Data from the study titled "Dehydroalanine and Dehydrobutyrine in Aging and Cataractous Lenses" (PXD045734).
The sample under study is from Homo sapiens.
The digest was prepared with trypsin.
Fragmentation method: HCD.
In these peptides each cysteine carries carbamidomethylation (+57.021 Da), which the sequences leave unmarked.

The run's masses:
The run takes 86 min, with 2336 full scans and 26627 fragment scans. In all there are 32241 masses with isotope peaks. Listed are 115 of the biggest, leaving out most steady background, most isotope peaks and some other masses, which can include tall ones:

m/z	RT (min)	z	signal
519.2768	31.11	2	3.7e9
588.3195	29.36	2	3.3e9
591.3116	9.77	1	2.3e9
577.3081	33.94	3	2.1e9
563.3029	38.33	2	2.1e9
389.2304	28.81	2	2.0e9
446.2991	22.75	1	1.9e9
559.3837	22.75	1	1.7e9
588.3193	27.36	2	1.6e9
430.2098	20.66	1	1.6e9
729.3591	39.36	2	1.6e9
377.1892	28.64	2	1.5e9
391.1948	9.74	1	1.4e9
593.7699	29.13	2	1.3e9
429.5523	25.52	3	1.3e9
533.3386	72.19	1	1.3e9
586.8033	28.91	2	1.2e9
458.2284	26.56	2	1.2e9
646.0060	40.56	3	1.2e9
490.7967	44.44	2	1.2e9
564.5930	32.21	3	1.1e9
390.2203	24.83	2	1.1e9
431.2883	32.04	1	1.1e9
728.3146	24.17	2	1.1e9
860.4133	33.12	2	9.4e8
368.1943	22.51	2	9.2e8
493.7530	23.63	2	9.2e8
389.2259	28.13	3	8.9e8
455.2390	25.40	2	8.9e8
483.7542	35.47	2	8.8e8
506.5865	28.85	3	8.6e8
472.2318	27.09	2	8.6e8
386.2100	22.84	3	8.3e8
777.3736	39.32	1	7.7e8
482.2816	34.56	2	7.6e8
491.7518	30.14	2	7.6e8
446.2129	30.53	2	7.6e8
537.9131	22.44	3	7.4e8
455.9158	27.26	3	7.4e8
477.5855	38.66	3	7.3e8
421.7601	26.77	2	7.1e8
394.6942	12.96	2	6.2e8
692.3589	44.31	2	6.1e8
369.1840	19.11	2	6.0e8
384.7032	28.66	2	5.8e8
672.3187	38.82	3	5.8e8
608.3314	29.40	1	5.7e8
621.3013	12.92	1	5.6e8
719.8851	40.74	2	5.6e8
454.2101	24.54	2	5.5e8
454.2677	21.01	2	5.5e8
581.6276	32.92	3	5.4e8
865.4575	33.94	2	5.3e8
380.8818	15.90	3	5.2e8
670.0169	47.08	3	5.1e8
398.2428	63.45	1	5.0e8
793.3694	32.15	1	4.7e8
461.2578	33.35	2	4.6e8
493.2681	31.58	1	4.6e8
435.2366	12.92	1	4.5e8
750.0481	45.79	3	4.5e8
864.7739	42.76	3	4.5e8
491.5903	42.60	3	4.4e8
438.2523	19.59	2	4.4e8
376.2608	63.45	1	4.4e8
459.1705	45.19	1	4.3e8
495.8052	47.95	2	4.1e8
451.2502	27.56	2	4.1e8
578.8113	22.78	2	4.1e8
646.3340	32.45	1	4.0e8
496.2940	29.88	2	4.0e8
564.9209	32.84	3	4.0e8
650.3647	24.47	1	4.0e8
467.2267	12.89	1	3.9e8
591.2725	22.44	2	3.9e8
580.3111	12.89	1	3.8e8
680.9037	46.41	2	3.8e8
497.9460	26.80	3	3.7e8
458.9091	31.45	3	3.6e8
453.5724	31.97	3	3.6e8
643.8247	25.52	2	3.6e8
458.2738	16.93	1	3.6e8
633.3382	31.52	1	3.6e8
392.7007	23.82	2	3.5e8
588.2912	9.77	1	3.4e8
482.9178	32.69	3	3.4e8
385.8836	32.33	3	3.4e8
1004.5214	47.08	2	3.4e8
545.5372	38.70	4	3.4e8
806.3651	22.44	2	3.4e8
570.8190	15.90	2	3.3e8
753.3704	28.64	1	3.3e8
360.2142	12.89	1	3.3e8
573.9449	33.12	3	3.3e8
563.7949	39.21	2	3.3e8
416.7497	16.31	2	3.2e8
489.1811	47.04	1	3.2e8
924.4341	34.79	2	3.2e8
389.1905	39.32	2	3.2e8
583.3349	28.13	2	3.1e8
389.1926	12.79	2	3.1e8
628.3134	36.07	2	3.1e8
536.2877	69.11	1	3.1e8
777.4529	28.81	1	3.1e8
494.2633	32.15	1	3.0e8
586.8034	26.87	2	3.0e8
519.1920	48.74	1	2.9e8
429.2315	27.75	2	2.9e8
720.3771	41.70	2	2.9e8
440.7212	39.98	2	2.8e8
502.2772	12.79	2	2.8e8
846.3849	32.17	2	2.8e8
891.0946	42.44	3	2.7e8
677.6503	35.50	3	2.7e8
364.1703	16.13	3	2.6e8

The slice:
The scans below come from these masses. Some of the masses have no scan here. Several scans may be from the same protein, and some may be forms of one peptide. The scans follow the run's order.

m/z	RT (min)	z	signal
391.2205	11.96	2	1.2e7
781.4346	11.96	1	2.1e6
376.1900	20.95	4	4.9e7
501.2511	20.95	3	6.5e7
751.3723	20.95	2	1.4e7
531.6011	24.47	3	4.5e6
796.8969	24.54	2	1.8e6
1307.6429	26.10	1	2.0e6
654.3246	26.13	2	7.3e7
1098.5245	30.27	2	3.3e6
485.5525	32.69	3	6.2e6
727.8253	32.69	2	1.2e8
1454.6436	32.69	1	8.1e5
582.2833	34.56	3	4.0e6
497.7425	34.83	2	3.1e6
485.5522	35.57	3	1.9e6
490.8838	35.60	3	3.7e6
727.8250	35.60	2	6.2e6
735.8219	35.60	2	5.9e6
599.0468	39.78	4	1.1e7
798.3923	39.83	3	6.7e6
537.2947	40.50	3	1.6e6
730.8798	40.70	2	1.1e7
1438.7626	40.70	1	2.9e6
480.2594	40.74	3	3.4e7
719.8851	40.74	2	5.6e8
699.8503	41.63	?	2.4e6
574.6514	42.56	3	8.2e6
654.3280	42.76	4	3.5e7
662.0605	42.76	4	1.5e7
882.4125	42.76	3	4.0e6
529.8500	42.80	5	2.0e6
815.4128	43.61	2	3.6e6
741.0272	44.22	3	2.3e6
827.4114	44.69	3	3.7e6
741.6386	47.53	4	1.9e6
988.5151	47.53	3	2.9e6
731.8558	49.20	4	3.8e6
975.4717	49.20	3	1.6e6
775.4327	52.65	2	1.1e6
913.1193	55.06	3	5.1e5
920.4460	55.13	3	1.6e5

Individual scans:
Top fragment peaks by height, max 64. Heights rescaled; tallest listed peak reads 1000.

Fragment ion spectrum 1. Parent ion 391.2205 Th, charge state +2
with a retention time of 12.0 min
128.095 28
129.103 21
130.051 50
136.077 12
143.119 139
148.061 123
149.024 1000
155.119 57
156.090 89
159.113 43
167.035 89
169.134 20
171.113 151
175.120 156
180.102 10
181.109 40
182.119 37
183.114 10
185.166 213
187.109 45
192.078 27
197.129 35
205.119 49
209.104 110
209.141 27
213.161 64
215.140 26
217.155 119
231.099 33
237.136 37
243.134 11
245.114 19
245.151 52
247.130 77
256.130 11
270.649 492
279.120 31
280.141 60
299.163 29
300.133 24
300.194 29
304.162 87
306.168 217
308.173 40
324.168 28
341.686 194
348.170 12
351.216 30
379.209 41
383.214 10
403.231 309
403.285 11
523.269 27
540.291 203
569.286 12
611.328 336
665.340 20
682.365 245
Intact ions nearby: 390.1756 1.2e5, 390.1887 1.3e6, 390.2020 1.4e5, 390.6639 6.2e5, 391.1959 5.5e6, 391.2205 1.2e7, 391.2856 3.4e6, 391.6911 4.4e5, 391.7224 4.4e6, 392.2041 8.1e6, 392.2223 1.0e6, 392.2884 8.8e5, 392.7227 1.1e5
Peaks accounted for: {"a2": 143.119, "b2": 171.113, "y1": 175.120, "int(AH-CO)": 181.109, "int(AH)": 209.104, "int(HV-CO)": 209.141, "int(HV)": 237.136, "y4 2+": 270.649, "int(AAH)": 280.141, "y2": 304.162, "y5 2+": 306.168, "int(AHV)": 308.173, "y6 2+": 341.686, "a4": 351.216, "b4": 379.209, "y3": 403.231, "y4-NH3": 523.269, "y4": 540.291, "y5": 611.328, "y6-NH3": 665.340, "y6": 682.365}
Assignment: VAAHVQ[Deamidated]R
Posterior probability: 0.99
Source protein: Filensin (BFSP1, Q12934)

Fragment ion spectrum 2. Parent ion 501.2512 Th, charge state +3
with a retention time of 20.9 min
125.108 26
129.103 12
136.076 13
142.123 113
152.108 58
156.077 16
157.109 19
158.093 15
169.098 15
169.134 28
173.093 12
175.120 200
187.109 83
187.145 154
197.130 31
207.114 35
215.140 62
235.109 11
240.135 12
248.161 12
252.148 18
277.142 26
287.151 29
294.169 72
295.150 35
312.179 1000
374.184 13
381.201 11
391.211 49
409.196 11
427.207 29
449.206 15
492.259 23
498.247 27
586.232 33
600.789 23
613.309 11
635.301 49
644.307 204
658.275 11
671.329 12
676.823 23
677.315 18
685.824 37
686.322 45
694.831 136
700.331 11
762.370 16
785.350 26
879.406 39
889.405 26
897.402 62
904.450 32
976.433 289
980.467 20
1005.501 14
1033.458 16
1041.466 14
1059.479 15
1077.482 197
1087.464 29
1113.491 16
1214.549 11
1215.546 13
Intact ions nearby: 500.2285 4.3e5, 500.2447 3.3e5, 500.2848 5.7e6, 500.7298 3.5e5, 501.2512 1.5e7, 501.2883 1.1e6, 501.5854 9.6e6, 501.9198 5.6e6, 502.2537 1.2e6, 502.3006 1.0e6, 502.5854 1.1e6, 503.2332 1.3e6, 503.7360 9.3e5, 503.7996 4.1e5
Peaks accounted for: {"y1-H2O": 157.109, "y1-NH3": 158.093, "int(PA)": 169.098, "y1": 175.120, "a2": 187.145, "b2-H2O": 197.130, "int(SF-CO)": 207.114, "b2": 215.140, "int(SF)": 235.109, "int(PAA)": 240.135, "b5-H2O 2+": 294.169, "y2-NH3": 295.150, "y2": 312.179, "int(SFR)": 391.211, "y3-H2O": 409.196, "y3": 427.207, "y8 2+": 449.206, "int(TSFR)": 492.259, "y4": 498.247, "int(PAACAN[Deamidated])": 586.232, "y10 2+": 600.789, "y11-H2O 2+": 635.301, "y11 2+": 644.307, "y5": 658.275, "y12-H2O 2+": 685.824, "y12-NH3 2+": 686.322, "y12 2+": 694.831, "y8": 897.402}
Assignment: LTSFRPAACAN[Deamidated]HR
Posterior probability: 0.99
Source protein: Beta-crystallin A4 (CRYBA4, P53673)

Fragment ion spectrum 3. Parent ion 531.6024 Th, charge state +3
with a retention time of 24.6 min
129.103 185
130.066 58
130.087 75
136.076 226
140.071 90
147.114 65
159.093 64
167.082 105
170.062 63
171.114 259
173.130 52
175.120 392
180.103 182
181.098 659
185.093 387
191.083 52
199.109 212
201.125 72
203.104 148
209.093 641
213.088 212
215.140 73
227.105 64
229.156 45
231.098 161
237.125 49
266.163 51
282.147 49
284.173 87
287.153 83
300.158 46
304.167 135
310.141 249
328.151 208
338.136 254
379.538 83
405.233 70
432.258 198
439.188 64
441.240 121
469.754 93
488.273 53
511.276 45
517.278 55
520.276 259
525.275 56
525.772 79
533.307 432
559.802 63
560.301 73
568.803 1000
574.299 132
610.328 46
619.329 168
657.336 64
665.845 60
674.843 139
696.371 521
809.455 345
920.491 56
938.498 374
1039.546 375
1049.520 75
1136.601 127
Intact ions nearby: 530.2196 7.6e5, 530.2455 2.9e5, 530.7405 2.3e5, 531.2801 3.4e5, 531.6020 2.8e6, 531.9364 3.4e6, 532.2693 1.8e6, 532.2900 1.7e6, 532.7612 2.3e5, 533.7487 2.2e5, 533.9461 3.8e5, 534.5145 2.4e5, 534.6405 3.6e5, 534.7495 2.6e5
Peaks accounted for: {"imm. Y": 136.076, "y1": 175.120, "a2": 199.109, "int(ET-CO)": 203.104, "b2-H2O": 209.093, "int(ET-H2O)": 213.088, "b2": 227.105, "int(ET)": 231.098, "int(TPT-H2O)": 282.147, "int(TPT)": 300.158, "y2": 304.167, "a3": 328.151, "b3-H2O": 338.136, "y6 2+": 405.233, "y3": 432.258, "b4-H2O": 439.188, "int(PTEL)": 441.240, "y7 2+": 469.754, "y8-H2O 2+": 511.276, "y8 2+": 520.276, "y4": 533.307, "y9-H2O 2+": 559.802, "y9-H2O 2+ isotope": 560.301, "y9 2+": 568.803, "y10-H2O 2+": 610.328, "y10 2+": 619.329, "y11-H2O 2+": 674.843, "y5": 696.371, "y6": 809.455, "y7-H2O": 920.491, "y7": 938.498, "y8": 1039.546, "y9": 1136.601}
Assignment: EPETPTELYTKER
Posterior probability: 0.99
Source protein: Filensin (BFSP1, Q12934)

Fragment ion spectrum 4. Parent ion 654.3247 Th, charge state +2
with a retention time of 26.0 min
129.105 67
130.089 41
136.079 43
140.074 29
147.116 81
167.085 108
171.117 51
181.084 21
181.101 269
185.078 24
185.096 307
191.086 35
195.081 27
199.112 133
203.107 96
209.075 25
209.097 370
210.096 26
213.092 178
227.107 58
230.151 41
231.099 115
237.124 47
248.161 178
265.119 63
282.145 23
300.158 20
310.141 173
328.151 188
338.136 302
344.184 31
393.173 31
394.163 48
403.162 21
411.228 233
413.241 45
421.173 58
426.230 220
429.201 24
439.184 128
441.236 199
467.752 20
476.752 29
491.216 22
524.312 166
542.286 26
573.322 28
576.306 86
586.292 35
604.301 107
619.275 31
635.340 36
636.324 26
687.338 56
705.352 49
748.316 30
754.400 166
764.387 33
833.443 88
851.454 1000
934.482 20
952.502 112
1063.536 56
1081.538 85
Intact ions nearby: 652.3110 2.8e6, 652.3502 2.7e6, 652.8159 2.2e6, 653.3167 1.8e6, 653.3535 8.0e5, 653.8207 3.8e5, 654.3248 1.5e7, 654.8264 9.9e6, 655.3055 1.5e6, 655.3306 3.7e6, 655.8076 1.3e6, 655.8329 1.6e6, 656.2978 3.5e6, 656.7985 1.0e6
Compared with scan 3, the neutral mass is about 285.15 Da lighter. The peaks in common include that scan's b2. Moved by the same mass: scan 3's y4 to 248.161 (y2 here), y5 to 411.228 (y3 here), y6 to 524.312 (y4 here), y8 to 754.400 (y6 here), y9 to 851.454 (y7 here).
Peaks accounted for: {"b2": 227.107, "y2-H2O": 230.151, "int(ET)": 231.099, "int(YT-CO)": 237.124, "y2": 248.161, "int(YT)": 265.119, "int(TPT-H2O)": 282.145, "int(TPT)": 300.158, "a3": 328.151, "b3-H2O": 338.136, "int(TEL)": 344.184, "y3": 411.228, "y7 2+": 426.230, "int(ETPT)": 429.201, "b4-H2O": 439.184, "int(PTEL)": 441.236, "y8-H2O 2+": 467.752, "y8 2+": 476.752, "y4": 524.312, "int(PTELY)": 604.301, "y5-H2O": 635.340, "y5-NH3": 636.324, "int(PTELYT)": 705.352, "y6": 754.400, "y7-H2O": 833.443, "y7": 851.454, "y8-H2O": 934.482, "y8": 952.502, "y9-H2O": 1063.536, "y9": 1081.538}
Assignment: EPETPTELYTK
Posterior probability: 0.99
Source protein: Filensin (BFSP1, Q12934)

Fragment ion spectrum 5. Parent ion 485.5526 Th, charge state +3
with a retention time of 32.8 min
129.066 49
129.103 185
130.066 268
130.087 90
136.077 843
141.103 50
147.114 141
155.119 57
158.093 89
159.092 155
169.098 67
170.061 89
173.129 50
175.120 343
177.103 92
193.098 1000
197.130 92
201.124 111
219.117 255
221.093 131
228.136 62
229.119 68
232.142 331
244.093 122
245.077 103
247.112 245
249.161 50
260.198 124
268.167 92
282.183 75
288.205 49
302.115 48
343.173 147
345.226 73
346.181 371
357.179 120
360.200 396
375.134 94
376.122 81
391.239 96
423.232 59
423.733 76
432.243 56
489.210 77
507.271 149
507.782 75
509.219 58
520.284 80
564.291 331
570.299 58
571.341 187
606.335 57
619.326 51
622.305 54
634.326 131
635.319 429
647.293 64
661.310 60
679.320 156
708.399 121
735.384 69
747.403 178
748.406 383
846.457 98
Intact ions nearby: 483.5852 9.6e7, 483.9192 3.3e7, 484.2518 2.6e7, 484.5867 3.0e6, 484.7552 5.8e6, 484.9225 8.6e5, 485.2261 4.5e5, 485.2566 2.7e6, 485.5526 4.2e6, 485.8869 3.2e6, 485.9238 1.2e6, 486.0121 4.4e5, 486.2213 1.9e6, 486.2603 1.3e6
Peaks accounted for: {"y1-NH3": 158.093, "imm. W": 159.092, "y1": 175.120, "a2": 219.117, "y2": 232.142, "b2": 247.112, "b3-CH4SO": 282.183, "y3-NH3": 343.173, "b3": 346.181, "y3": 360.200, "y4": 507.271, "y5": 564.291, "b5": 647.293, "y6-H2O": 661.310, "y6": 679.320}
Assignment: M[Oxidation]VVWDEDGFQGR
Posterior probability: 0.99
Source protein: Beta-crystallin A4 (CRYBA4, P53673)

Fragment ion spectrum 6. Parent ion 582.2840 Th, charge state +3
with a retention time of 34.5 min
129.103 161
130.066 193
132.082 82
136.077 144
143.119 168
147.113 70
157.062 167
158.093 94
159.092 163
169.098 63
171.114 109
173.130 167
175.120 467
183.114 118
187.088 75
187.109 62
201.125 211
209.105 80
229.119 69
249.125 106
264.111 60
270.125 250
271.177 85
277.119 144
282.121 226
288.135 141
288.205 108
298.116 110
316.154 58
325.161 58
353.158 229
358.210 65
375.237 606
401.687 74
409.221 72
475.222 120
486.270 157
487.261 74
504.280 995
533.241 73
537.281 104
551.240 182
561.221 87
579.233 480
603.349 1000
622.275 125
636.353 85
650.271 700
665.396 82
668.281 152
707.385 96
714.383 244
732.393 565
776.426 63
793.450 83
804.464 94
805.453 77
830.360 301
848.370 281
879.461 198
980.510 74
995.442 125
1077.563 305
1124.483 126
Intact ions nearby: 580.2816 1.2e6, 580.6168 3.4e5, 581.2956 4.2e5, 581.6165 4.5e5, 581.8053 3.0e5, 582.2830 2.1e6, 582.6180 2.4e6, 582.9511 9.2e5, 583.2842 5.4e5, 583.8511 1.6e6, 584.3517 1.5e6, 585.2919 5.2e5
Peaks accounted for: {"y1-NH3": 158.093, "imm. W": 159.092, "int(AP)": 169.098, "int(SI-CO)": 173.130, "y1": 175.120, "int(SI-H2O)": 183.114, "int(SI)": 201.125, "int(HA)": 209.105, "int(Q[Deamidated]V)": 229.119, "int(TF)": 249.125, "int(GSH-H2O)": 264.111, "y2-NH3": 271.177, "int(FQ[Deamidated])": 277.119, "int(GSH)": 282.121, "a2": 288.135, "y2": 288.205, "b2-H2O": 298.116, "int(VQ[Deamidated]S)": 316.154, "int(GSHA)": 353.158, "y3-NH3": 358.210, "y3": 375.237, "int(PTFQ[Deamidated])": 475.222, "y4-H2O": 486.270, "y4": 504.280, "b5-H2O": 579.233, "y5": 603.349, "b6-H2O": 650.271, "b6": 668.281, "y6-H2O": 714.383, "y6": 732.393, "b8-H2O": 848.370, "y7": 879.461, "y8": 980.510, "b9-H2O": 995.442, "y9": 1077.563, "b10-H2O": 1124.483}
Assignment: EWGSHAPTFQ[Deamidated]VQ[Deamidated]SIR
Posterior probability: 0.99
Source protein: Beta-crystallin A4 (CRYBA4, P53673)

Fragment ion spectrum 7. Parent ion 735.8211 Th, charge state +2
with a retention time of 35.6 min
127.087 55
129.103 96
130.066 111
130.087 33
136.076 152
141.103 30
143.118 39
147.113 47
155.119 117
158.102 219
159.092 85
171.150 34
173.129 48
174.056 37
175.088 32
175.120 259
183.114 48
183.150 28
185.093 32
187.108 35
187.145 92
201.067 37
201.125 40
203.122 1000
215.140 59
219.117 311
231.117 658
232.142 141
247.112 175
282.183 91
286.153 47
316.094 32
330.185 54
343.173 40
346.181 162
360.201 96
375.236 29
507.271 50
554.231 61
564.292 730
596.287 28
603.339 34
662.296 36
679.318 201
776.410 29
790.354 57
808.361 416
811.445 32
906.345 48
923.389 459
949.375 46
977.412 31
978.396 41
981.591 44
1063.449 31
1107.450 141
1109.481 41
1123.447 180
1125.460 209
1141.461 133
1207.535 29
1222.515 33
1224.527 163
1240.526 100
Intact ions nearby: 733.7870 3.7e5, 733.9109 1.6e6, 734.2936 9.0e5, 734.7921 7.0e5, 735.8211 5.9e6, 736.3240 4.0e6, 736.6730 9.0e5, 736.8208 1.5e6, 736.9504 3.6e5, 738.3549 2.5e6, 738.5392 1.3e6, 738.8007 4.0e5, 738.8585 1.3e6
Relative to scan 5, the neutral mass is about 15.99 Da heavier. Recurring here: that scan's b2, b3, y1, y2, y3, y4, y5 and y6.
Peaks accounted for: {"imm. W": 159.092, "y1": 175.120, "b2-CH4SO": 183.114, "a2": 219.117, "y2": 232.142, "b2": 247.112, "b3-CH4SO": 282.183, "y3-NH3": 343.173, "b3": 346.181, "y3": 360.201, "y4": 507.271, "y9-H2O 2+": 554.231, "y5": 564.292, "y6": 679.318, "y7-H2O": 790.354, "y7": 808.361, "y8": 923.389, "y9-H2O": 1107.450, "y9": 1125.460, "y10": 1224.527}
Assignment: M[Oxidation]VVW[Oxidation]DEDGFQGR
Posterior probability: 0.90
Source protein: Beta-crystallin A4 (CRYBA4, P53673)

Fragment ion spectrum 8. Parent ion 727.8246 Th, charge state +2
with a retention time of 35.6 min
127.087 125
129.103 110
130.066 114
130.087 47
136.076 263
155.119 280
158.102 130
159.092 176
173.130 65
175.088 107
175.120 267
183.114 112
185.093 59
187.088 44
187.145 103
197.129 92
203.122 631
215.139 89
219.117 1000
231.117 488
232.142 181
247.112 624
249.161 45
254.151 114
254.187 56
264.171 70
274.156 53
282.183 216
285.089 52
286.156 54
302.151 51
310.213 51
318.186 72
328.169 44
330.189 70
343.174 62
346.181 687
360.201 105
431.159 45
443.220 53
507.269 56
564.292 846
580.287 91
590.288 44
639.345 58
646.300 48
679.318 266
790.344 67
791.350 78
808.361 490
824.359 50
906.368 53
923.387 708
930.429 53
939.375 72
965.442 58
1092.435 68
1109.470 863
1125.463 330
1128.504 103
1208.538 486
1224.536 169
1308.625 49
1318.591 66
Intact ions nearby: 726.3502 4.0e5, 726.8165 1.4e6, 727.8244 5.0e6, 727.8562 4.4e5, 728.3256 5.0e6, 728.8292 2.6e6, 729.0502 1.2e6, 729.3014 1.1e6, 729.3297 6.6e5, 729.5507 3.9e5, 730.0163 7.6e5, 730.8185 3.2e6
Same neutral mass as scan 5, at another charge, but 3 min later. Recurring here: scan 5's b2, b3, y1, y2, y3, y4, y5 and y6.
Peaks accounted for: {"imm. W": 159.092, "y1": 175.120, "b2-CH4SO": 183.114, "a2": 219.117, "y2": 232.142, "b2": 247.112, "b3-CH4SO": 282.183, "int(VW)": 286.156, "a3": 318.186, "b3-H2O": 328.169, "y3-NH3": 343.174, "b3": 346.181, "y3": 360.201, "int(WDE)": 431.159, "y4": 507.269, "y5": 564.292, "y6": 679.318, "y7-H2O": 790.344, "y7": 808.361, "y8-NH3": 906.368, "y8": 923.387, "y9-NH3": 1092.435, "y9": 1109.470, "y10": 1208.538}
Assignment: M[Oxidation]VVWDEDGFQGR
Posterior probability: 0.99
Source protein: Beta-crystallin A4 (CRYBA4, P53673)

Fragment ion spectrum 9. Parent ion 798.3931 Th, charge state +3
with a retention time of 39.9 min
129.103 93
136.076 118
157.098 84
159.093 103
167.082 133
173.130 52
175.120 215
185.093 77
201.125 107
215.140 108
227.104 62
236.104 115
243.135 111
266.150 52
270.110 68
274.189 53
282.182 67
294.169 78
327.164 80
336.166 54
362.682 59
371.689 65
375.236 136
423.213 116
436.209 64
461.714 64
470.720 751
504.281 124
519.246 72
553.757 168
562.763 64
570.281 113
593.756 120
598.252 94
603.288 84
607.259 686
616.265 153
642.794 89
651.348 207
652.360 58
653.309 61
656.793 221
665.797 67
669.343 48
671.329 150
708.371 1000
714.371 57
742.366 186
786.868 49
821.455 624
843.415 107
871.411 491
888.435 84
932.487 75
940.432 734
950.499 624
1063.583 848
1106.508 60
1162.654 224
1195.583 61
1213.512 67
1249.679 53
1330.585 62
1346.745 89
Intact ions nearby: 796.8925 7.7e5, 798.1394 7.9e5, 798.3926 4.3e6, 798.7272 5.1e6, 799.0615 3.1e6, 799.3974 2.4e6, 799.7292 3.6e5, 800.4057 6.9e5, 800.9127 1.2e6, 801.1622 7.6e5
Peaks accounted for: {"int(TV-CO)": 173.130, "y1": 175.120, "int(TV)": 201.125, "int(LE-CO)": 215.140, "int(LE)": 243.135, "y2": 274.189, "b2": 294.169, "b5-H2O 2+": 327.164, "b5 2+": 336.166, "b6-H2O 2+": 362.682, "b6 2+": 371.689, "y3": 375.236, "b3": 423.213, "b7 2+": 436.209, "y4": 504.281, "b4": 570.281, "b10-H2O 2+": 607.259, "b10 2+": 616.265, "y5": 651.348, "b11-H2O 2+": 656.793, "b11 2+": 665.797, "b5": 671.329, "y6": 708.371, "a6": 714.371, "b6": 742.366, "b13 2+": 786.868, "y7": 821.455, "a7": 843.415, "b7": 871.411, "y8-H2O": 932.487, "y8": 950.499, "y9": 1063.583, "y10": 1162.654, "b10-H2O": 1213.512, "y11": 1249.679, "b11": 1330.585}
Assignment: RHEFTAECP[Oxidation]SVLELGFETVR
Posterior probability: 0.90
Source protein: Beta-crystallin A4 (CRYBA4, P53673)

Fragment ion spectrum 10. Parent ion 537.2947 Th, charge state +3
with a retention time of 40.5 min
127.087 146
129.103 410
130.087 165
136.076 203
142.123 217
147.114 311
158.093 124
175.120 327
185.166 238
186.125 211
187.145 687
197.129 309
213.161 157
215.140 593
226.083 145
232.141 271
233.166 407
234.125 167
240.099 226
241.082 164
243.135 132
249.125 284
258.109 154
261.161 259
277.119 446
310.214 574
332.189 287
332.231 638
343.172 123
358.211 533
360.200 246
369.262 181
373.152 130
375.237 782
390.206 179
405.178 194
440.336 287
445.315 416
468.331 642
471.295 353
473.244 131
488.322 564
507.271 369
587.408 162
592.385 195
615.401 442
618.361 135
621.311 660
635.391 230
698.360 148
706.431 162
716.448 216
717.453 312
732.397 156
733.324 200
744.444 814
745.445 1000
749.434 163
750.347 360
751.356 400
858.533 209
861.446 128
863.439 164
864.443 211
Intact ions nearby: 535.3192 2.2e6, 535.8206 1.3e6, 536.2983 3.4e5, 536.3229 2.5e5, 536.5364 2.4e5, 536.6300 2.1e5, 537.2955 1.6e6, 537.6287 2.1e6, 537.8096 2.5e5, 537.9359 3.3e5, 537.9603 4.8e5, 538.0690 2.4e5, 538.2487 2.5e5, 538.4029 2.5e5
Peaks accounted for: {"y1-H2O": 129.103, "y1-NH3": 130.087, "y1": 147.114, "a2": 187.145, "b2-H2O": 197.129, "b2": 215.140, "b3-H2O": 310.214, "y3-NH3": 358.211, "y3": 375.237, "int(IFE)": 390.206, "int(FEQ)": 405.178, "y4-NH3": 471.295, "y4": 488.322, "y5-NH3": 618.361, "y5": 635.391, "b6": 732.397, "y6": 749.434, "b7": 861.446}
Assignment: LTIFEQENFLGK[Carbamyl]K
Posterior probability: 0.90
Source protein: Beta-crystallin A4 (CRYBA4, P53673)

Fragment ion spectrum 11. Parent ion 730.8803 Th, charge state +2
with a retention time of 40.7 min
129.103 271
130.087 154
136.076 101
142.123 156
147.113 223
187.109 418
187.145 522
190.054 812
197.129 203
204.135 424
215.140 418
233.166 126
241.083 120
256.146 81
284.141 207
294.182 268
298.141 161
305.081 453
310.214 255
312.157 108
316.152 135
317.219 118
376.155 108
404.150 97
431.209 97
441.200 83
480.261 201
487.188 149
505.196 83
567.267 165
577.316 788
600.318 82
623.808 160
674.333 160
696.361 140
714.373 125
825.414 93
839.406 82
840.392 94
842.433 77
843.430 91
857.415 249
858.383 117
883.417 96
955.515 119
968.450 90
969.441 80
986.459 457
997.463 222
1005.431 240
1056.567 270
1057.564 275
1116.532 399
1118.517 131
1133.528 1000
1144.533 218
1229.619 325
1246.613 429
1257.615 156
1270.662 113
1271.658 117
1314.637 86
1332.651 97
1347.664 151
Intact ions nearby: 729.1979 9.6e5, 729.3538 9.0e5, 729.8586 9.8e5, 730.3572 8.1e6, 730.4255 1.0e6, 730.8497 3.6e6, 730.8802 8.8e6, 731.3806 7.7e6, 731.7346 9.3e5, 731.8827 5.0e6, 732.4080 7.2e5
Peaks accounted for: {"y1-H2O": 129.103, "y1-NH3": 130.087, "y1": 147.113, "y2-NH3": 187.109, "a2": 187.145, "b2-H2O": 197.129, "y2": 204.135, "b2": 215.140, "b3-H2O": 310.214, "y3": 317.219, "y9 2+": 567.267, "y10 2+": 623.808, "y11 2+": 674.333, "y7-H2O": 839.406, "y7-NH3": 840.392, "y7": 857.415, "b7": 883.417, "y8-H2O": 968.450, "y8": 986.459, "b8": 997.463, "a9": 1116.532, "y9": 1133.528, "b9": 1144.533, "a10": 1229.619, "y10": 1246.613, "b10": 1257.615, "b11": 1314.637, "y11": 1347.664}
Assignment: LTIFEQENFLGK with a sodium ion in place of a proton (+21.982 Da); the site is not settled
Posterior probability: 0.90
Source protein: Beta-crystallin A4 (CRYBA4, P53673)

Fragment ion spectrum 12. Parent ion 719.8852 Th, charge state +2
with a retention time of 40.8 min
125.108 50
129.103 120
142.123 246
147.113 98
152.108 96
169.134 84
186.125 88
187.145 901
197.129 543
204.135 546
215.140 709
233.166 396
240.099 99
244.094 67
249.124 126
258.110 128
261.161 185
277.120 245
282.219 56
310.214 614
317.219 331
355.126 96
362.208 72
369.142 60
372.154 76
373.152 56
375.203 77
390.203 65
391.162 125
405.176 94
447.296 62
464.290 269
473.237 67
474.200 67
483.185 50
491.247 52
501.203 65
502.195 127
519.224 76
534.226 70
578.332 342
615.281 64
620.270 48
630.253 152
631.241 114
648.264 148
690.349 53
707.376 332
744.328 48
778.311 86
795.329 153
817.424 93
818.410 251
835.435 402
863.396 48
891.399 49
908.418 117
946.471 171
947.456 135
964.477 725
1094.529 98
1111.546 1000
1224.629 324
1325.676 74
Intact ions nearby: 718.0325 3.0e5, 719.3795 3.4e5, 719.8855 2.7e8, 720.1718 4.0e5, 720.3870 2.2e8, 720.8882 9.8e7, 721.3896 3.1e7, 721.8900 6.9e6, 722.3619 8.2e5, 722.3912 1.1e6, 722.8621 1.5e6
Against scan 11, the neutral mass is about 21.99 Da lighter. Recurring here: that scan's b2, y1, y2 and y3. Shifted by that mass: that scan's y7 to 835.435, y8 to 964.477, y9 to 1111.546, y10 to 1224.629, y11 to 1325.676.
Peaks accounted for: {"y1-H2O": 129.103, "y1": 147.113, "y2-H2O": 186.125, "a2": 187.145, "b2-H2O": 197.129, "y2": 204.135, "b2": 215.140, "int(IF-CO)": 233.166, "int(EQ-H2O)": 240.099, "int(EN)": 244.094, "int(FE-CO)": 249.124, "int(EQ)": 258.110, "int(IF)": 261.161, "int(FE)": 277.120, "b3-H2O": 310.214, "y3": 317.219, "int(TIF)": 362.208, "int(QEN)": 372.154, "int(ENF-H2O)": 373.152, "int(NFL)": 375.203, "int(IFE)": 390.203, "int(ENF)": 391.162, "int(FEQ)": 405.176, "y4": 464.290, "int(QENF)": 519.224, "int(FEQE)": 534.226, "y5": 578.332, "y6-NH3": 690.349, "y6": 707.376, "y7-H2O": 817.424, "y7-NH3": 818.410, "y7": 835.435, "y8-H2O": 946.471, "y8-NH3": 947.456, "y8": 964.477, "y9-NH3": 1094.529, "y9": 1111.546, "y10": 1224.629, "y11": 1325.676}
Assignment: LTIFEQENFLGK
Posterior probability: 0.99
Source protein: Beta-crystallin A4 (CRYBA4, P53673)

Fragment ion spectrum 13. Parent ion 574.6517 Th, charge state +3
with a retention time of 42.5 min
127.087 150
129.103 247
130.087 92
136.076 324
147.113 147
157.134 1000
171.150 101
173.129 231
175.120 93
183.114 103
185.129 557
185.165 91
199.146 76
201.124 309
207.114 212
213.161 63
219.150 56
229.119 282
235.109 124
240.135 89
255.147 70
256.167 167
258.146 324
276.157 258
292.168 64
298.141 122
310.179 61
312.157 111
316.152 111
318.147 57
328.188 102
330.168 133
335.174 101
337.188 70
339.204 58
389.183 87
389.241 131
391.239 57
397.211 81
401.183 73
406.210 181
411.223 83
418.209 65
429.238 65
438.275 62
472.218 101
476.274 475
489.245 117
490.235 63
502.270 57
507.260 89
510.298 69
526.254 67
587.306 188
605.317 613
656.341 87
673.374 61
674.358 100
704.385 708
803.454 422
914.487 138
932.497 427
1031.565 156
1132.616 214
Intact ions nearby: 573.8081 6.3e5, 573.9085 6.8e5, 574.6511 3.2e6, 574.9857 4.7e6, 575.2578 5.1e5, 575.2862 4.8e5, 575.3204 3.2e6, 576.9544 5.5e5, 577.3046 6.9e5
Peaks accounted for: {"y1-H2O": 129.103, "y1-NH3": 130.087, "imm. Y": 136.076, "y1": 147.113, "a2": 157.134, "int(VV-CO)": 171.150, "int(TV-CO)": 173.129, "int(TV-H2O)": 183.114, "b2": 185.129, "int(VV)": 199.146, "int(TV)": 201.124, "int(AY-CO)": 207.114, "int(VE)": 229.119, "int(AY)": 235.109, "b3": 256.167, "y2-H2O": 258.146, "y2": 276.157, "int(VES-H2O)": 298.141, "int(VEV-H2O)": 310.179, "int(TVE-H2O)": 312.157, "int(VES)": 316.152, "int(VEV)": 328.188, "int(TVE)": 330.168, "int(YK[Carbamyl])": 335.174, "b6-H2O 2+": 337.188, "y3": 389.241, "int(AYK[Carbamyl])": 406.210, "int(TVEV)": 429.238, "y4": 476.274, "int(AYK[Carbamyl]T)": 507.260, "y5-H2O": 587.306, "y5": 605.317, "b6-H2O": 673.374, "b6-NH3": 674.358, "y6": 704.385, "y7": 803.454, "y8-H2O": 914.487, "y8": 932.497, "y9": 1031.565, "y10": 1132.616}
Assignment: ALAYK[Carbamyl]TVEVVESIEK
Posterior probability: 0.90
Source protein: Filensin (BFSP1, Q12934)

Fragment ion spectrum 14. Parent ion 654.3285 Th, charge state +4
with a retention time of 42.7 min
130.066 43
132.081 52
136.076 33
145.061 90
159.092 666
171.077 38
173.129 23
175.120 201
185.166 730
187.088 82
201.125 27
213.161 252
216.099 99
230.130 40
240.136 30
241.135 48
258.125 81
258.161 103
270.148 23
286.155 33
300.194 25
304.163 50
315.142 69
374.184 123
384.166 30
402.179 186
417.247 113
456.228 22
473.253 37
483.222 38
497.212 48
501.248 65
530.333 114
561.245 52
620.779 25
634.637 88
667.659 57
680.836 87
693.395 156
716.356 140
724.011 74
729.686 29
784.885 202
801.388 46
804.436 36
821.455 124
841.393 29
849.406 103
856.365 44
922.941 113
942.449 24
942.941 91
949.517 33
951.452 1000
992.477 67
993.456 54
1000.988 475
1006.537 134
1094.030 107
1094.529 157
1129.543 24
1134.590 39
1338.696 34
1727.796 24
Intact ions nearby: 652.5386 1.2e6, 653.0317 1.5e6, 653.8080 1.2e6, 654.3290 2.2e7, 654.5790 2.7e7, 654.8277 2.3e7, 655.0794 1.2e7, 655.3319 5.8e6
Peaks accounted for: -
Assignment: none found

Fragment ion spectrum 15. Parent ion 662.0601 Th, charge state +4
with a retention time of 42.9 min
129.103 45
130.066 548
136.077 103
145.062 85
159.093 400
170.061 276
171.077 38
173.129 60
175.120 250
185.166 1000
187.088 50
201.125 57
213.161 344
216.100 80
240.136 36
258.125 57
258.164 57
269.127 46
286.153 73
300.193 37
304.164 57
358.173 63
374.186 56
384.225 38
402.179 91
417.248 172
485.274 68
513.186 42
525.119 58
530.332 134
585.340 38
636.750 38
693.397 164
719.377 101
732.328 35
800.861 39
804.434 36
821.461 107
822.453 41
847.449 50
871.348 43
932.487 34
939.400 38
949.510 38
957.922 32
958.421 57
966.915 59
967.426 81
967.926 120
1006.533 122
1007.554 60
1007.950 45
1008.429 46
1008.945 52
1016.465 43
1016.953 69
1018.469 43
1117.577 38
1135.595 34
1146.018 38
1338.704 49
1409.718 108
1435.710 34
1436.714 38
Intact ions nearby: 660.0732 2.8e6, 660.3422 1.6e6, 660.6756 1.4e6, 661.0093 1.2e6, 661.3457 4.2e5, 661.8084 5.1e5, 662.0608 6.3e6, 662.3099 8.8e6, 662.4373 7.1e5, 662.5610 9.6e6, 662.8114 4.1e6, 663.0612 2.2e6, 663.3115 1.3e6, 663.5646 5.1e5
Peaks accounted for: {"imm. Y": 136.077, "int(SG)": 145.062, "imm. W": 159.093, "int(LS-CO)": 173.129, "y1": 175.120, "a2": 185.166, "int(LS)": 201.125, "b2": 213.161, "int(SGA)": 216.100, "int(AW)": 258.125, "y2-H2O": 286.153, "b3": 300.193, "y2": 304.164, "int(SGAW)": 402.179, "y3": 417.248, "y4": 530.332, "y5": 693.397, "y6-NH3": 804.434, "y6": 821.461, "y7-NH3": 932.487, "y7": 949.510, "y16-H2O 2+": 957.922, "y16-NH3 2+": 958.421, "y16 2+": 966.915, "b18-H2O 2+": 967.926, "y8": 1006.533, "y17-NH3 2+": 1007.950, "y17 2+": 1016.465, "y9-NH3": 1117.577, "y11": 1338.704, "y12": 1409.718}
Assignment: VLSGAWVGFEHAGFQGQQYILER + an iron(III) ion in place of three protons (+52.911 Da) (site open)
Posterior probability: 0.90
Source protein: Beta-crystallin A4 (CRYBA4, P53673)

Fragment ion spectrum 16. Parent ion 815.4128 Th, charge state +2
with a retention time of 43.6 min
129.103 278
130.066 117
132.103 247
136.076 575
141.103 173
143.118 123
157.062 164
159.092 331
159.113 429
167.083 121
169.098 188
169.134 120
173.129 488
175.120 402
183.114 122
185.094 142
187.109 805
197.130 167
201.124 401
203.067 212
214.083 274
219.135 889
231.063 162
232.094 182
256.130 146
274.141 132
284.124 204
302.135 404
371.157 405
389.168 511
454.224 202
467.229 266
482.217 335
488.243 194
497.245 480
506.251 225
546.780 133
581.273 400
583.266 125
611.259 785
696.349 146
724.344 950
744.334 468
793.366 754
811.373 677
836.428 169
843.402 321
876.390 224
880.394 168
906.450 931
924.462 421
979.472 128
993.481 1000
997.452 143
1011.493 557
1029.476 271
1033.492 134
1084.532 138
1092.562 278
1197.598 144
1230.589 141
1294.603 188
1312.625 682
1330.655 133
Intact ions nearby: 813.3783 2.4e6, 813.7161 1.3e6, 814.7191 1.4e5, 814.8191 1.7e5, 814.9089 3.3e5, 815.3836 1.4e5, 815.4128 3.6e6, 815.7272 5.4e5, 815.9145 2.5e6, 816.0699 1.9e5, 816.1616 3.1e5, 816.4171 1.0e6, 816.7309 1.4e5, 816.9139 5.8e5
Peaks accounted for: {"y1": 132.103, "imm. W": 159.092, "int(SV-CO)": 159.113, "int(SV-H2O)": 169.098, "int(SV)": 187.109, "y2-H2O": 201.124, "int(SD)": 203.067, "y2": 219.135, "int(SVS-H2O)": 256.130, "int(SVS)": 274.141, "int(VSD-H2O)": 284.124, "int(VSD)": 302.135, "int(SVSD)": 389.168, "a4": 454.224, "int(HELS)": 467.229, "b4": 482.217, "b9-H2O 2+": 497.245, "b9 2+": 506.251, "b10-H2O 2+": 546.780, "a5": 583.266, "b5": 611.259, "a6": 696.349, "b6": 724.344, "b7-H2O": 793.366, "b7": 811.373, "b8-H2O": 906.450, "b8": 924.462, "b9-H2O": 993.481, "b9": 1011.493, "b10-H2O": 1092.562, "b11": 1197.598, "b12-H2O": 1294.603, "b12": 1312.625}
Assignment: ASWHELSISVSDVSL
Posterior probability: 0.99
Source protein: Cell adhesion molecule 2 (CADM2, Q8N3J6)

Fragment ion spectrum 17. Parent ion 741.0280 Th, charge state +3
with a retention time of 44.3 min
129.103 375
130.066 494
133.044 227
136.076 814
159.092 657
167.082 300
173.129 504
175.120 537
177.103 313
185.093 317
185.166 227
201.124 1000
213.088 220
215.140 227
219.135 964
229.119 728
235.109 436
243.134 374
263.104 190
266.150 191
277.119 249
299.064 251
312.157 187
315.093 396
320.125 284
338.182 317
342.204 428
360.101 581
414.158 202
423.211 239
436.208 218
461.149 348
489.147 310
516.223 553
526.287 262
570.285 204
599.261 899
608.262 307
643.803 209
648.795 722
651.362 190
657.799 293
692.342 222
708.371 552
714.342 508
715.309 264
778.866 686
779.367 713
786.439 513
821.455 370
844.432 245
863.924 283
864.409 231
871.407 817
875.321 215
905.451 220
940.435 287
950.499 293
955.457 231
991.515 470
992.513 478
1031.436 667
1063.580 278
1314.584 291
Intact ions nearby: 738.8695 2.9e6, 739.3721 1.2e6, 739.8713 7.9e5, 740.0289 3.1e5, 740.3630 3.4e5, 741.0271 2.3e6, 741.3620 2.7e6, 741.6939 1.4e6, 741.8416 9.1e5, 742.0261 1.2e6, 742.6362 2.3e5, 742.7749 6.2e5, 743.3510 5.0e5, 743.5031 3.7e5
Relative to scan 9, this peptide measures about 172.10 Da lighter. Recurring here: that scan's b3, b4, b7 and b7 2+.
Peaks accounted for: {"imm. C(cam)": 133.044, "y2-H2O": 201.124, "y2": 219.135, "int(VLE)": 342.204, "b3": 423.211, "b7 2+": 436.208, "b8 2+": 516.223, "int(PSVLE)": 526.287, "b4": 570.285, "b10-H2O 2+": 599.261, "b10 2+": 608.262, "b11-H2O 2+": 648.795, "b11 2+": 657.799, "b12 2+": 714.342, "b13 2+": 778.866, "b13 2+ isotope": 779.367, "b15 2+": 863.924, "b7": 871.407, "b8": 1031.436, "b11": 1314.584}
Assignment: RHEFTAECPSVLELGFETV
Posterior probability: 0.99
Source protein: Beta-crystallin A4 (CRYBA4, P53673)

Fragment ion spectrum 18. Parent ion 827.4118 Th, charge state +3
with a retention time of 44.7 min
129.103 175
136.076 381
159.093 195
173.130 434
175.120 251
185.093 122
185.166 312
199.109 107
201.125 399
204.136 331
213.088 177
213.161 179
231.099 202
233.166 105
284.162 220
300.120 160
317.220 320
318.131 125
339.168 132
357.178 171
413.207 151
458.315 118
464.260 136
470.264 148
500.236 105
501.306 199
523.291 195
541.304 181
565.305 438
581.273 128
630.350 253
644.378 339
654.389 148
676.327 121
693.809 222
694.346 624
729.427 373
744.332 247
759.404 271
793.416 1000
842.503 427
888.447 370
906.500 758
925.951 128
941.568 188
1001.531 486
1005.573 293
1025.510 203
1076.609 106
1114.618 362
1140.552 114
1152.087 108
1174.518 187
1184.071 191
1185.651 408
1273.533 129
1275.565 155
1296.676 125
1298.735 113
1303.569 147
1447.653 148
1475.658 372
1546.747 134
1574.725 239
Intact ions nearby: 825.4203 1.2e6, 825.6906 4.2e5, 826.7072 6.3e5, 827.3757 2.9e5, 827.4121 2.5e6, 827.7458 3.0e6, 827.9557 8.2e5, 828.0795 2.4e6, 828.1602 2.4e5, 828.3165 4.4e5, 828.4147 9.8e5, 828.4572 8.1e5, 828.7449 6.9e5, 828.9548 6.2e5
Peaks accounted for: {"y1-H2O": 129.103, "imm. Y": 136.076, "a2": 173.130, "int(VI-CO)": 185.166, "b2": 201.125, "y2": 204.136, "int(TE-H2O)": 213.088, "int(VI)": 213.161, "int(TE)": 231.099, "b3-H2O": 284.162, "int(STE-H2O)": 300.120, "y3": 317.220, "int(STE)": 318.131, "y6-NH3 2+": 339.168, "b4-H2O": 413.207, "y4": 464.260, "b5-H2O": 500.236, "y5-CH4SO": 501.306, "y5": 565.305, "y6-CH4SO": 630.350, "y6": 694.346, "y7": 793.416, "y8-CH4SO": 842.503, "y8": 906.500, "y9-CH4SO": 941.568, "y9": 1005.573, "y18 2+": 1025.510, "y10": 1076.609, "y20 2+": 1140.552, "y21 2+": 1184.071, "b11": 1303.569, "b13": 1475.658, "b14": 1574.725}
Assignment: ISTESIQTYEETAVIVETM[Oxidation]IGK with a sodium ion in place of a proton (+21.982 Da) (unlocalised)
Posterior probability: 0.90
Source protein: Filensin (BFSP1, Q12934)

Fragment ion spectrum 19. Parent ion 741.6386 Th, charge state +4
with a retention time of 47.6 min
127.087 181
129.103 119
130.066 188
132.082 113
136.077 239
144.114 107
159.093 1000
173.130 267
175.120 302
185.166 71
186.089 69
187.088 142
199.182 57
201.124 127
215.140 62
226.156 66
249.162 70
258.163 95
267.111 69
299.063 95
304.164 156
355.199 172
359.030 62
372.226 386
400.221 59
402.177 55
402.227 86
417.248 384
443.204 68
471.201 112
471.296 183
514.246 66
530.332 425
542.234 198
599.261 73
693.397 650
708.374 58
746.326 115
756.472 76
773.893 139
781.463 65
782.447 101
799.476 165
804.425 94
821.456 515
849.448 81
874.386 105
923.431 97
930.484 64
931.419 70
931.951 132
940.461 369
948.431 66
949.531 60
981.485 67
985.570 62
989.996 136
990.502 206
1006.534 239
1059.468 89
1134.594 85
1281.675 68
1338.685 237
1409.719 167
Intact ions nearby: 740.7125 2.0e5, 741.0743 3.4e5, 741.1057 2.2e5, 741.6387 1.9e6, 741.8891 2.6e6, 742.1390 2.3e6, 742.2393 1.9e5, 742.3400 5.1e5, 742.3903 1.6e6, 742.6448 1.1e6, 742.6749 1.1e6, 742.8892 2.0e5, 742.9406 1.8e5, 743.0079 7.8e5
Against scan 15, the neutral mass is about 318.31 Da heavier. Shared peaks include scan 15's y2, y3, y4, y5, y6, y8, y11 and y12.
Peaks accounted for: {"imm. Y": 136.077, "imm. W": 159.093, "a2": 173.130, "y1": 175.120, "int(QG)": 186.089, "b2": 201.124, "int(EH)": 267.111, "y2": 304.164, "b3-NH3": 355.199, "b3": 372.226, "y3-NH3": 400.221, "int(SGAW)": 402.177, "y6-H2O 2+": 402.227, "y3": 417.248, "int(GFEH)": 471.201, "b4": 471.296, "y4": 530.332, "y5": 693.397, "y13 2+": 773.893, "b8-H2O": 781.463, "b8-NH3": 782.447, "b8": 799.476, "y6-NH3": 804.425, "y6": 821.456, "b25 3+": 930.484, "y16-NH3 2+": 931.951, "y16 2+": 940.461, "y17-NH3 2+": 981.485, "y17 2+": 989.996, "y17 2+ isotope": 990.502, "y8": 1006.534, "y9": 1134.594, "y10": 1281.675, "y11": 1338.685, "y12": 1409.719}
Assignment: SLK[Carbamyl]VLSGAWVGFEHAGFQGQQYILER
Posterior probability: 0.90
Source protein: Beta-crystallin A4 (CRYBA4, P53673)

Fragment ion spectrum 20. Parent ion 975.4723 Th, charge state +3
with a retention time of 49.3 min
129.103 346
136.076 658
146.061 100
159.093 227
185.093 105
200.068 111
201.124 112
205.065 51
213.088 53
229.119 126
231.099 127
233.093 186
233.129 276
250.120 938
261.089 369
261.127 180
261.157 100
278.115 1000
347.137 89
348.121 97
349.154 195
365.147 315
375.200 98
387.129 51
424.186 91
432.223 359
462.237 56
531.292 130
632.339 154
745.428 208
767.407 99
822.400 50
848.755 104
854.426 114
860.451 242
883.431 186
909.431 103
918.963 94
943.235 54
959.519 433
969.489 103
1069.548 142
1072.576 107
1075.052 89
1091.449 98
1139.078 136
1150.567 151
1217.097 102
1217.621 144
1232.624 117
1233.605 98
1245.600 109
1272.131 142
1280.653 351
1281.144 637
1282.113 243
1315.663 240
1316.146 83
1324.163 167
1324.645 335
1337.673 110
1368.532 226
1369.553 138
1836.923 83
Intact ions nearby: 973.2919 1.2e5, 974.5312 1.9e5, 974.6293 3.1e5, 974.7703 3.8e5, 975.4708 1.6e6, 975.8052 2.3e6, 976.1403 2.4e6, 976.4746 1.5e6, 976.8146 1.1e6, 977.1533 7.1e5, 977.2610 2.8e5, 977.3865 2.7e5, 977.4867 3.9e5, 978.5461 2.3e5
Peaks accounted for: {"y1-H2O": 129.103, "imm. Y": 136.076, "int(SP)": 185.093, "int(TV)": 201.124, "int(DL)": 229.119, "int(PY-CO)": 233.129, "a2": 250.120, "b2-NH3": 261.089, "int(PY)": 261.127, "y2": 261.157, "b2": 278.115, "b3-H2O": 347.137, "b3-NH3": 348.121, "b3": 365.147, "y3": 375.200, "int(PYY)": 424.186, "y4": 432.223, "y5": 531.292, "y6": 632.339, "y7": 745.428, "y8": 860.451, "y9": 959.519, "y20 2+": 1150.567, "y22-NH3 2+": 1272.131, "y22 2+": 1280.653, "y22 2+ isotope": 1281.144, "y23 2+": 1324.163, "b11": 1368.532}
Assignment: NYSPYYNTIDDLKDQIVDLTVGNNK, carrying a sodium ion in place of a proton (+21.982 Da) at an undetermined site
Posterior probability: 0.90
Source protein: Keratin, type I cytoskeletal 9 (KRT9, P35527) (or a close relative), a common contaminant

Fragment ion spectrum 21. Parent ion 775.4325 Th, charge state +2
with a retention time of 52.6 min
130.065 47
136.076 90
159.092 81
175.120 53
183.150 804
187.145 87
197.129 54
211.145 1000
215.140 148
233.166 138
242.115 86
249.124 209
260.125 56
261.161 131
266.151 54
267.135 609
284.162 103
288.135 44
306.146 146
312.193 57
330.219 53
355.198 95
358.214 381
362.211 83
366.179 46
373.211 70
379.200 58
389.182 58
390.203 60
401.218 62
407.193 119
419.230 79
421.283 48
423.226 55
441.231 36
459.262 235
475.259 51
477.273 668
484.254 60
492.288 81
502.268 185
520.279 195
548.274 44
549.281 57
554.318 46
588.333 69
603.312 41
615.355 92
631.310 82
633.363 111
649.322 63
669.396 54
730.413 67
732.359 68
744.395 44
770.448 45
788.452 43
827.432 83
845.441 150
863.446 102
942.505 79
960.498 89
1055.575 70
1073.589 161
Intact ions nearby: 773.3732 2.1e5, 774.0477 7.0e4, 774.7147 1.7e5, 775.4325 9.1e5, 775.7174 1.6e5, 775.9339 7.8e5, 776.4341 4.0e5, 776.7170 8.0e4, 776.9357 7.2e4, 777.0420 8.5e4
Peaks accounted for: {"int(PI-CO)": 183.150, "a2": 187.145, "b2-H2O": 197.129, "int(PI)": 211.145, "b2": 215.140, "int(FI-CO)": 233.166, "int(TSA-H2O)": 242.115, "y2-H2O": 249.124, "int(TSA)": 260.125, "int(FI)": 261.161, "y2": 267.135, "b3-H2O": 284.162, "int(SAF-H2O)": 288.135, "int(SAF)": 306.146, "int(TPI)": 312.193, "b4-H2O": 355.198, "int(PLF)": 358.214, "y3-H2O": 362.211, "b4": 373.211, "int(FIE)": 390.203, "int(TSAF)": 407.193, "int(SAFI)": 419.230, "int(PIPL)": 421.283, "y4-H2O": 459.262, "y4": 477.273, "b5-H2O": 502.268, "b5": 520.279, "b6-H2O": 615.355, "b6": 633.363, "y6-H2O": 669.396, "b7-H2O": 744.395, "y7-H2O": 770.448, "y7": 788.452, "b8-H2O": 845.441, "b8": 863.446, "b9-H2O": 942.505, "b9": 960.498, "b10-H2O": 1055.575, "b10": 1073.589}
Assignment: LTSAFIETPIPLFT
Posterior probability: 0.99
Source protein: Filensin (BFSP1, Q12934)

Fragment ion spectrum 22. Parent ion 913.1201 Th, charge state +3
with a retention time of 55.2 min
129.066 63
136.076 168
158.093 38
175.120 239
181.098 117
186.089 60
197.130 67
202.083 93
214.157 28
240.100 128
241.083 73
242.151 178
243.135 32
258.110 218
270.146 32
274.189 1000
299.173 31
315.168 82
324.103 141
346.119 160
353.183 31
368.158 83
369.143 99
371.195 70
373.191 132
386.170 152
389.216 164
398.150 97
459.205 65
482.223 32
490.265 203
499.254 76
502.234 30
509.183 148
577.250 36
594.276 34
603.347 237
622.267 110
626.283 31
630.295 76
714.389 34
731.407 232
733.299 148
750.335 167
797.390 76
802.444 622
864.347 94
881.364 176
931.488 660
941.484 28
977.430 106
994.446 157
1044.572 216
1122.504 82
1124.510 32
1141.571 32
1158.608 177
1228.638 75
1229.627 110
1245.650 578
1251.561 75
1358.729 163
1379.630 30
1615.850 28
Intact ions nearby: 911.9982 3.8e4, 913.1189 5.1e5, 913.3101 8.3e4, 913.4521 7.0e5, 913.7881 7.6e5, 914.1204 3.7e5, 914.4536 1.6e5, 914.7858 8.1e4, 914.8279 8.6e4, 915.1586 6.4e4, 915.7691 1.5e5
Peaks accounted for: {"imm. Y": 136.076, "y1-NH3": 158.093, "y1": 175.120, "int(GQ)": 186.089, "int(SN)": 202.083, "int(QL-CO)": 214.157, "int(QE-H2O)": 240.100, "int(QL)": 242.151, "int(LE)": 243.135, "int(QE)": 258.110, "y2": 274.189, "int(GQL)": 299.173, "int(ISN)": 315.168, "b2": 324.103, "int(CGQ)": 346.119, "int(IQE-H2O)": 353.183, "int(QEQ-H2O)": 368.158, "int(IQE)": 371.195, "int(LQM)": 373.191, "int(QEQ)": 386.170, "y3": 389.216, "int(CGQL)": 459.205, "y4": 490.265, "int(IQEQ)": 499.254, "int(MIQE)": 502.234, "b4": 509.183, "a5": 594.276, "y5": 603.347, "b5": 622.267, "y6-NH3": 714.389, "y6": 731.407, "b6-NH3": 733.299, "b6": 750.335, "y7": 802.444, "b7-NH3": 864.347, "b7": 881.364, "y8": 931.488, "b8-NH3": 977.430, "b8": 994.446, "y9": 1044.572, "b9": 1122.504, "y10-NH3": 1141.571, "y10": 1158.608, "y11-NH3": 1228.638, "y11": 1245.650, "b10": 1251.561, "y12": 1358.729, "b11": 1379.630, "y14": 1615.850}
Assignment: YCGQLQMIQEQISNLEAQITDVR
Posterior probability: 0.99
Source protein: Keratin, type I cytoskeletal 9 (KRT9, P35527) (or a close relative), a common contaminant

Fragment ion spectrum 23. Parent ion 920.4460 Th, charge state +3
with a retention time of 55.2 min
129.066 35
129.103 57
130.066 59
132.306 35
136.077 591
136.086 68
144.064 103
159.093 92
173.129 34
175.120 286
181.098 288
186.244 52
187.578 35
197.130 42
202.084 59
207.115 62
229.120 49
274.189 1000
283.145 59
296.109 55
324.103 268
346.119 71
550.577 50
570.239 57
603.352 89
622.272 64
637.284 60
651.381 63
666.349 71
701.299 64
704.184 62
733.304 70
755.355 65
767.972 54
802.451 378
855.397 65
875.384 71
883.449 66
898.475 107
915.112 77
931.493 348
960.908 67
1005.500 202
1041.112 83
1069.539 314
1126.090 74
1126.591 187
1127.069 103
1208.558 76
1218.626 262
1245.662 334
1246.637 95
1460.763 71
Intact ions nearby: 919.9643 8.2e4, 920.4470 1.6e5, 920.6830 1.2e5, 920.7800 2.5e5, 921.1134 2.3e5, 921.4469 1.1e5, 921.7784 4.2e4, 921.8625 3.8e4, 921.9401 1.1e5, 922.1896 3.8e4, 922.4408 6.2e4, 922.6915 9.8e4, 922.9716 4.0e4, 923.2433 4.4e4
Relative to scan 22, this peptide measures about 21.98 Da heavier. Shared peaks include that scan's b2, b5, y1, y2, y5, y7, y8 and y11.
Peaks accounted for: {"imm. Y": 136.077, "y1": 175.120, "int(SN)": 202.084, "y2": 274.189, "a2": 296.109, "b2": 324.103, "int(CGQ)": 346.119, "y5": 603.352, "b5": 622.272, "b6-NH3": 733.304, "y7": 802.451, "y15 2+": 883.449, "y8": 931.493, "y17 2+": 1005.500, "y18 2+": 1069.539, "y19 2+": 1126.090, "y19 2+ isotope": 1126.591, "y21 2+": 1218.626, "y11": 1245.662}
Assignment: YCGQLQMIQEQISNLEAQITDVR + a sodium ion in place of a proton (+21.982 Da) (site open)
Posterior probability: 0.90
Source protein: Keratin, type I cytoskeletal 9 (KRT9, P35527) (or a close relative), a common contaminant

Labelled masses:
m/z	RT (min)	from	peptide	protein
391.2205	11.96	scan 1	VAAHVQ[Deamidated]R	BFSP1
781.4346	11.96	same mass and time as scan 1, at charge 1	VAAHVQ[Deamidated]R	BFSP1
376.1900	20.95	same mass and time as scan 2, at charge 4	LTSFRPAACAN[Deamidated]HR	CRYBA4
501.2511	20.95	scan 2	LTSFRPAACAN[Deamidated]HR	CRYBA4
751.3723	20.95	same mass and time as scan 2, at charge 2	LTSFRPAACAN[Deamidated]HR	CRYBA4
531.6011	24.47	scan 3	EPETPTELYTKER	BFSP1
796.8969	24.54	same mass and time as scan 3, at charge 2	EPETPTELYTKER	BFSP1
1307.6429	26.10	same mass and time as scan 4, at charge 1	EPETPTELYTK	BFSP1
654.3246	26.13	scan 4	EPETPTELYTK	BFSP1
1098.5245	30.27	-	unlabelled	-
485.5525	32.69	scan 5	M[Oxidation]VVWDEDGFQGR	CRYBA4
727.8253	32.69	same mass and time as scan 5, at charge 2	M[Oxidation]VVWDEDGFQGR	CRYBA4
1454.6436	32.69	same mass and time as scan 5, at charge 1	M[Oxidation]VVWDEDGFQGR	CRYBA4
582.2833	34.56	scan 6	EWGSHAPTFQ[Deamidated]VQ[Deamidated]SIR	CRYBA4
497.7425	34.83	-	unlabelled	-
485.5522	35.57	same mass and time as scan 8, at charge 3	M[Oxidation]VVWDEDGFQGR	CRYBA4
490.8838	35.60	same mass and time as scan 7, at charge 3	M[Oxidation]VVW[Oxidation]DEDGFQGR	CRYBA4
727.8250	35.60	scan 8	M[Oxidation]VVWDEDGFQGR	CRYBA4
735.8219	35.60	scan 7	M[Oxidation]VVW[Oxidation]DEDGFQGR	CRYBA4
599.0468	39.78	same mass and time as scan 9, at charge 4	RHEFTAECP[Oxidation]SVLELGFETVR	CRYBA4
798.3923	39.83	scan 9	RHEFTAECP[Oxidation]SVLELGFETVR	CRYBA4
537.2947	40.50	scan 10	LTIFEQENFLGK[Carbamyl]K	CRYBA4
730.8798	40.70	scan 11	LTIFEQENFLGK, carrying a sodium ion in place of a proton (+21.982 Da) at an undetermined site	CRYBA4
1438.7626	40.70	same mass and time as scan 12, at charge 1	LTIFEQENFLGK	CRYBA4
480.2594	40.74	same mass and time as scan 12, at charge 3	LTIFEQENFLGK	CRYBA4
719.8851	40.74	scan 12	LTIFEQENFLGK	CRYBA4
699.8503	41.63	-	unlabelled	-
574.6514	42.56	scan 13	ALAYK[Carbamyl]TVEVVESIEK	BFSP1
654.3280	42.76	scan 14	unlabelled	-
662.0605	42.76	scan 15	VLSGAWVGFEHAGFQGQQYILER and an iron(III) ion in place of three protons (+52.911 Da), position not fixed by the fragments	CRYBA4
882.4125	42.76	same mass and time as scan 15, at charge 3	VLSGAWVGFEHAGFQGQQYILER and an iron(III) ion in place of three protons (+52.911 Da), position not fixed by the fragments	CRYBA4
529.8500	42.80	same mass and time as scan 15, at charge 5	VLSGAWVGFEHAGFQGQQYILER + an iron(III) ion in place of three protons (+52.911 Da) (site open)	CRYBA4
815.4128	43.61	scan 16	ASWHELSISVSDVSL	CADM2
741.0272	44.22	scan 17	RHEFTAECPSVLELGFETV	CRYBA4
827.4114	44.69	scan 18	ISTESIQTYEETAVIVETM[Oxidation]IGK + a sodium ion in place of a proton (+21.982 Da) (site open)	BFSP1
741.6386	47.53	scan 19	SLK[Carbamyl]VLSGAWVGFEHAGFQGQQYILER	CRYBA4
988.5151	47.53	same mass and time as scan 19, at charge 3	SLK[Carbamyl]VLSGAWVGFEHAGFQGQQYILER	CRYBA4
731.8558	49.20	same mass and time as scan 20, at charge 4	NYSPYYNTIDDLKDQIVDLTVGNNK, carrying a sodium ion in place of a proton (+21.982 Da) at an undetermined site	KRT9 (or a close relative), a contaminant
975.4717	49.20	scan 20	NYSPYYNTIDDLKDQIVDLTVGNNK with a sodium ion in place of a proton (+21.982 Da) (unlocalised)	KRT9 (or a close relative), a contaminant
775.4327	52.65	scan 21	LTSAFIETPIPLFT	BFSP1
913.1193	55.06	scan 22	YCGQLQMIQEQISNLEAQITDVR	KRT9 (or a close relative), a contaminant
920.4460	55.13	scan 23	YCGQLQMIQEQISNLEAQITDVR and a sodium ion in place of a proton (+21.982 Da), position not fixed by the fragments	KRT9 (or a close relative), a contaminant

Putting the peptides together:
- Scans 1, 3, 4, 13, 18 and 21: 6 peptides of Filensin (BFSP1, Q12934). These scans cover residues 51-57, 320-333, 457-469 and 616-652 of its 665 residues.
- Scans 2, 5, 6, 7, 8, 9, 10, 11, 12, 15, 17 and 19: 9 peptides of Beta-crystallin A4 (CRYBA4, P53673). These scans cover residues 14-71, 91-103, 107-119 and 178-192 of its 196 residues.
- Scans 20, 22 and 23: 2 peptides of Keratin, type I cytoskeletal 9 (KRT9, P35527), a common contaminant. These scans cover residues 200-224 and 405-427 of its 623 residues.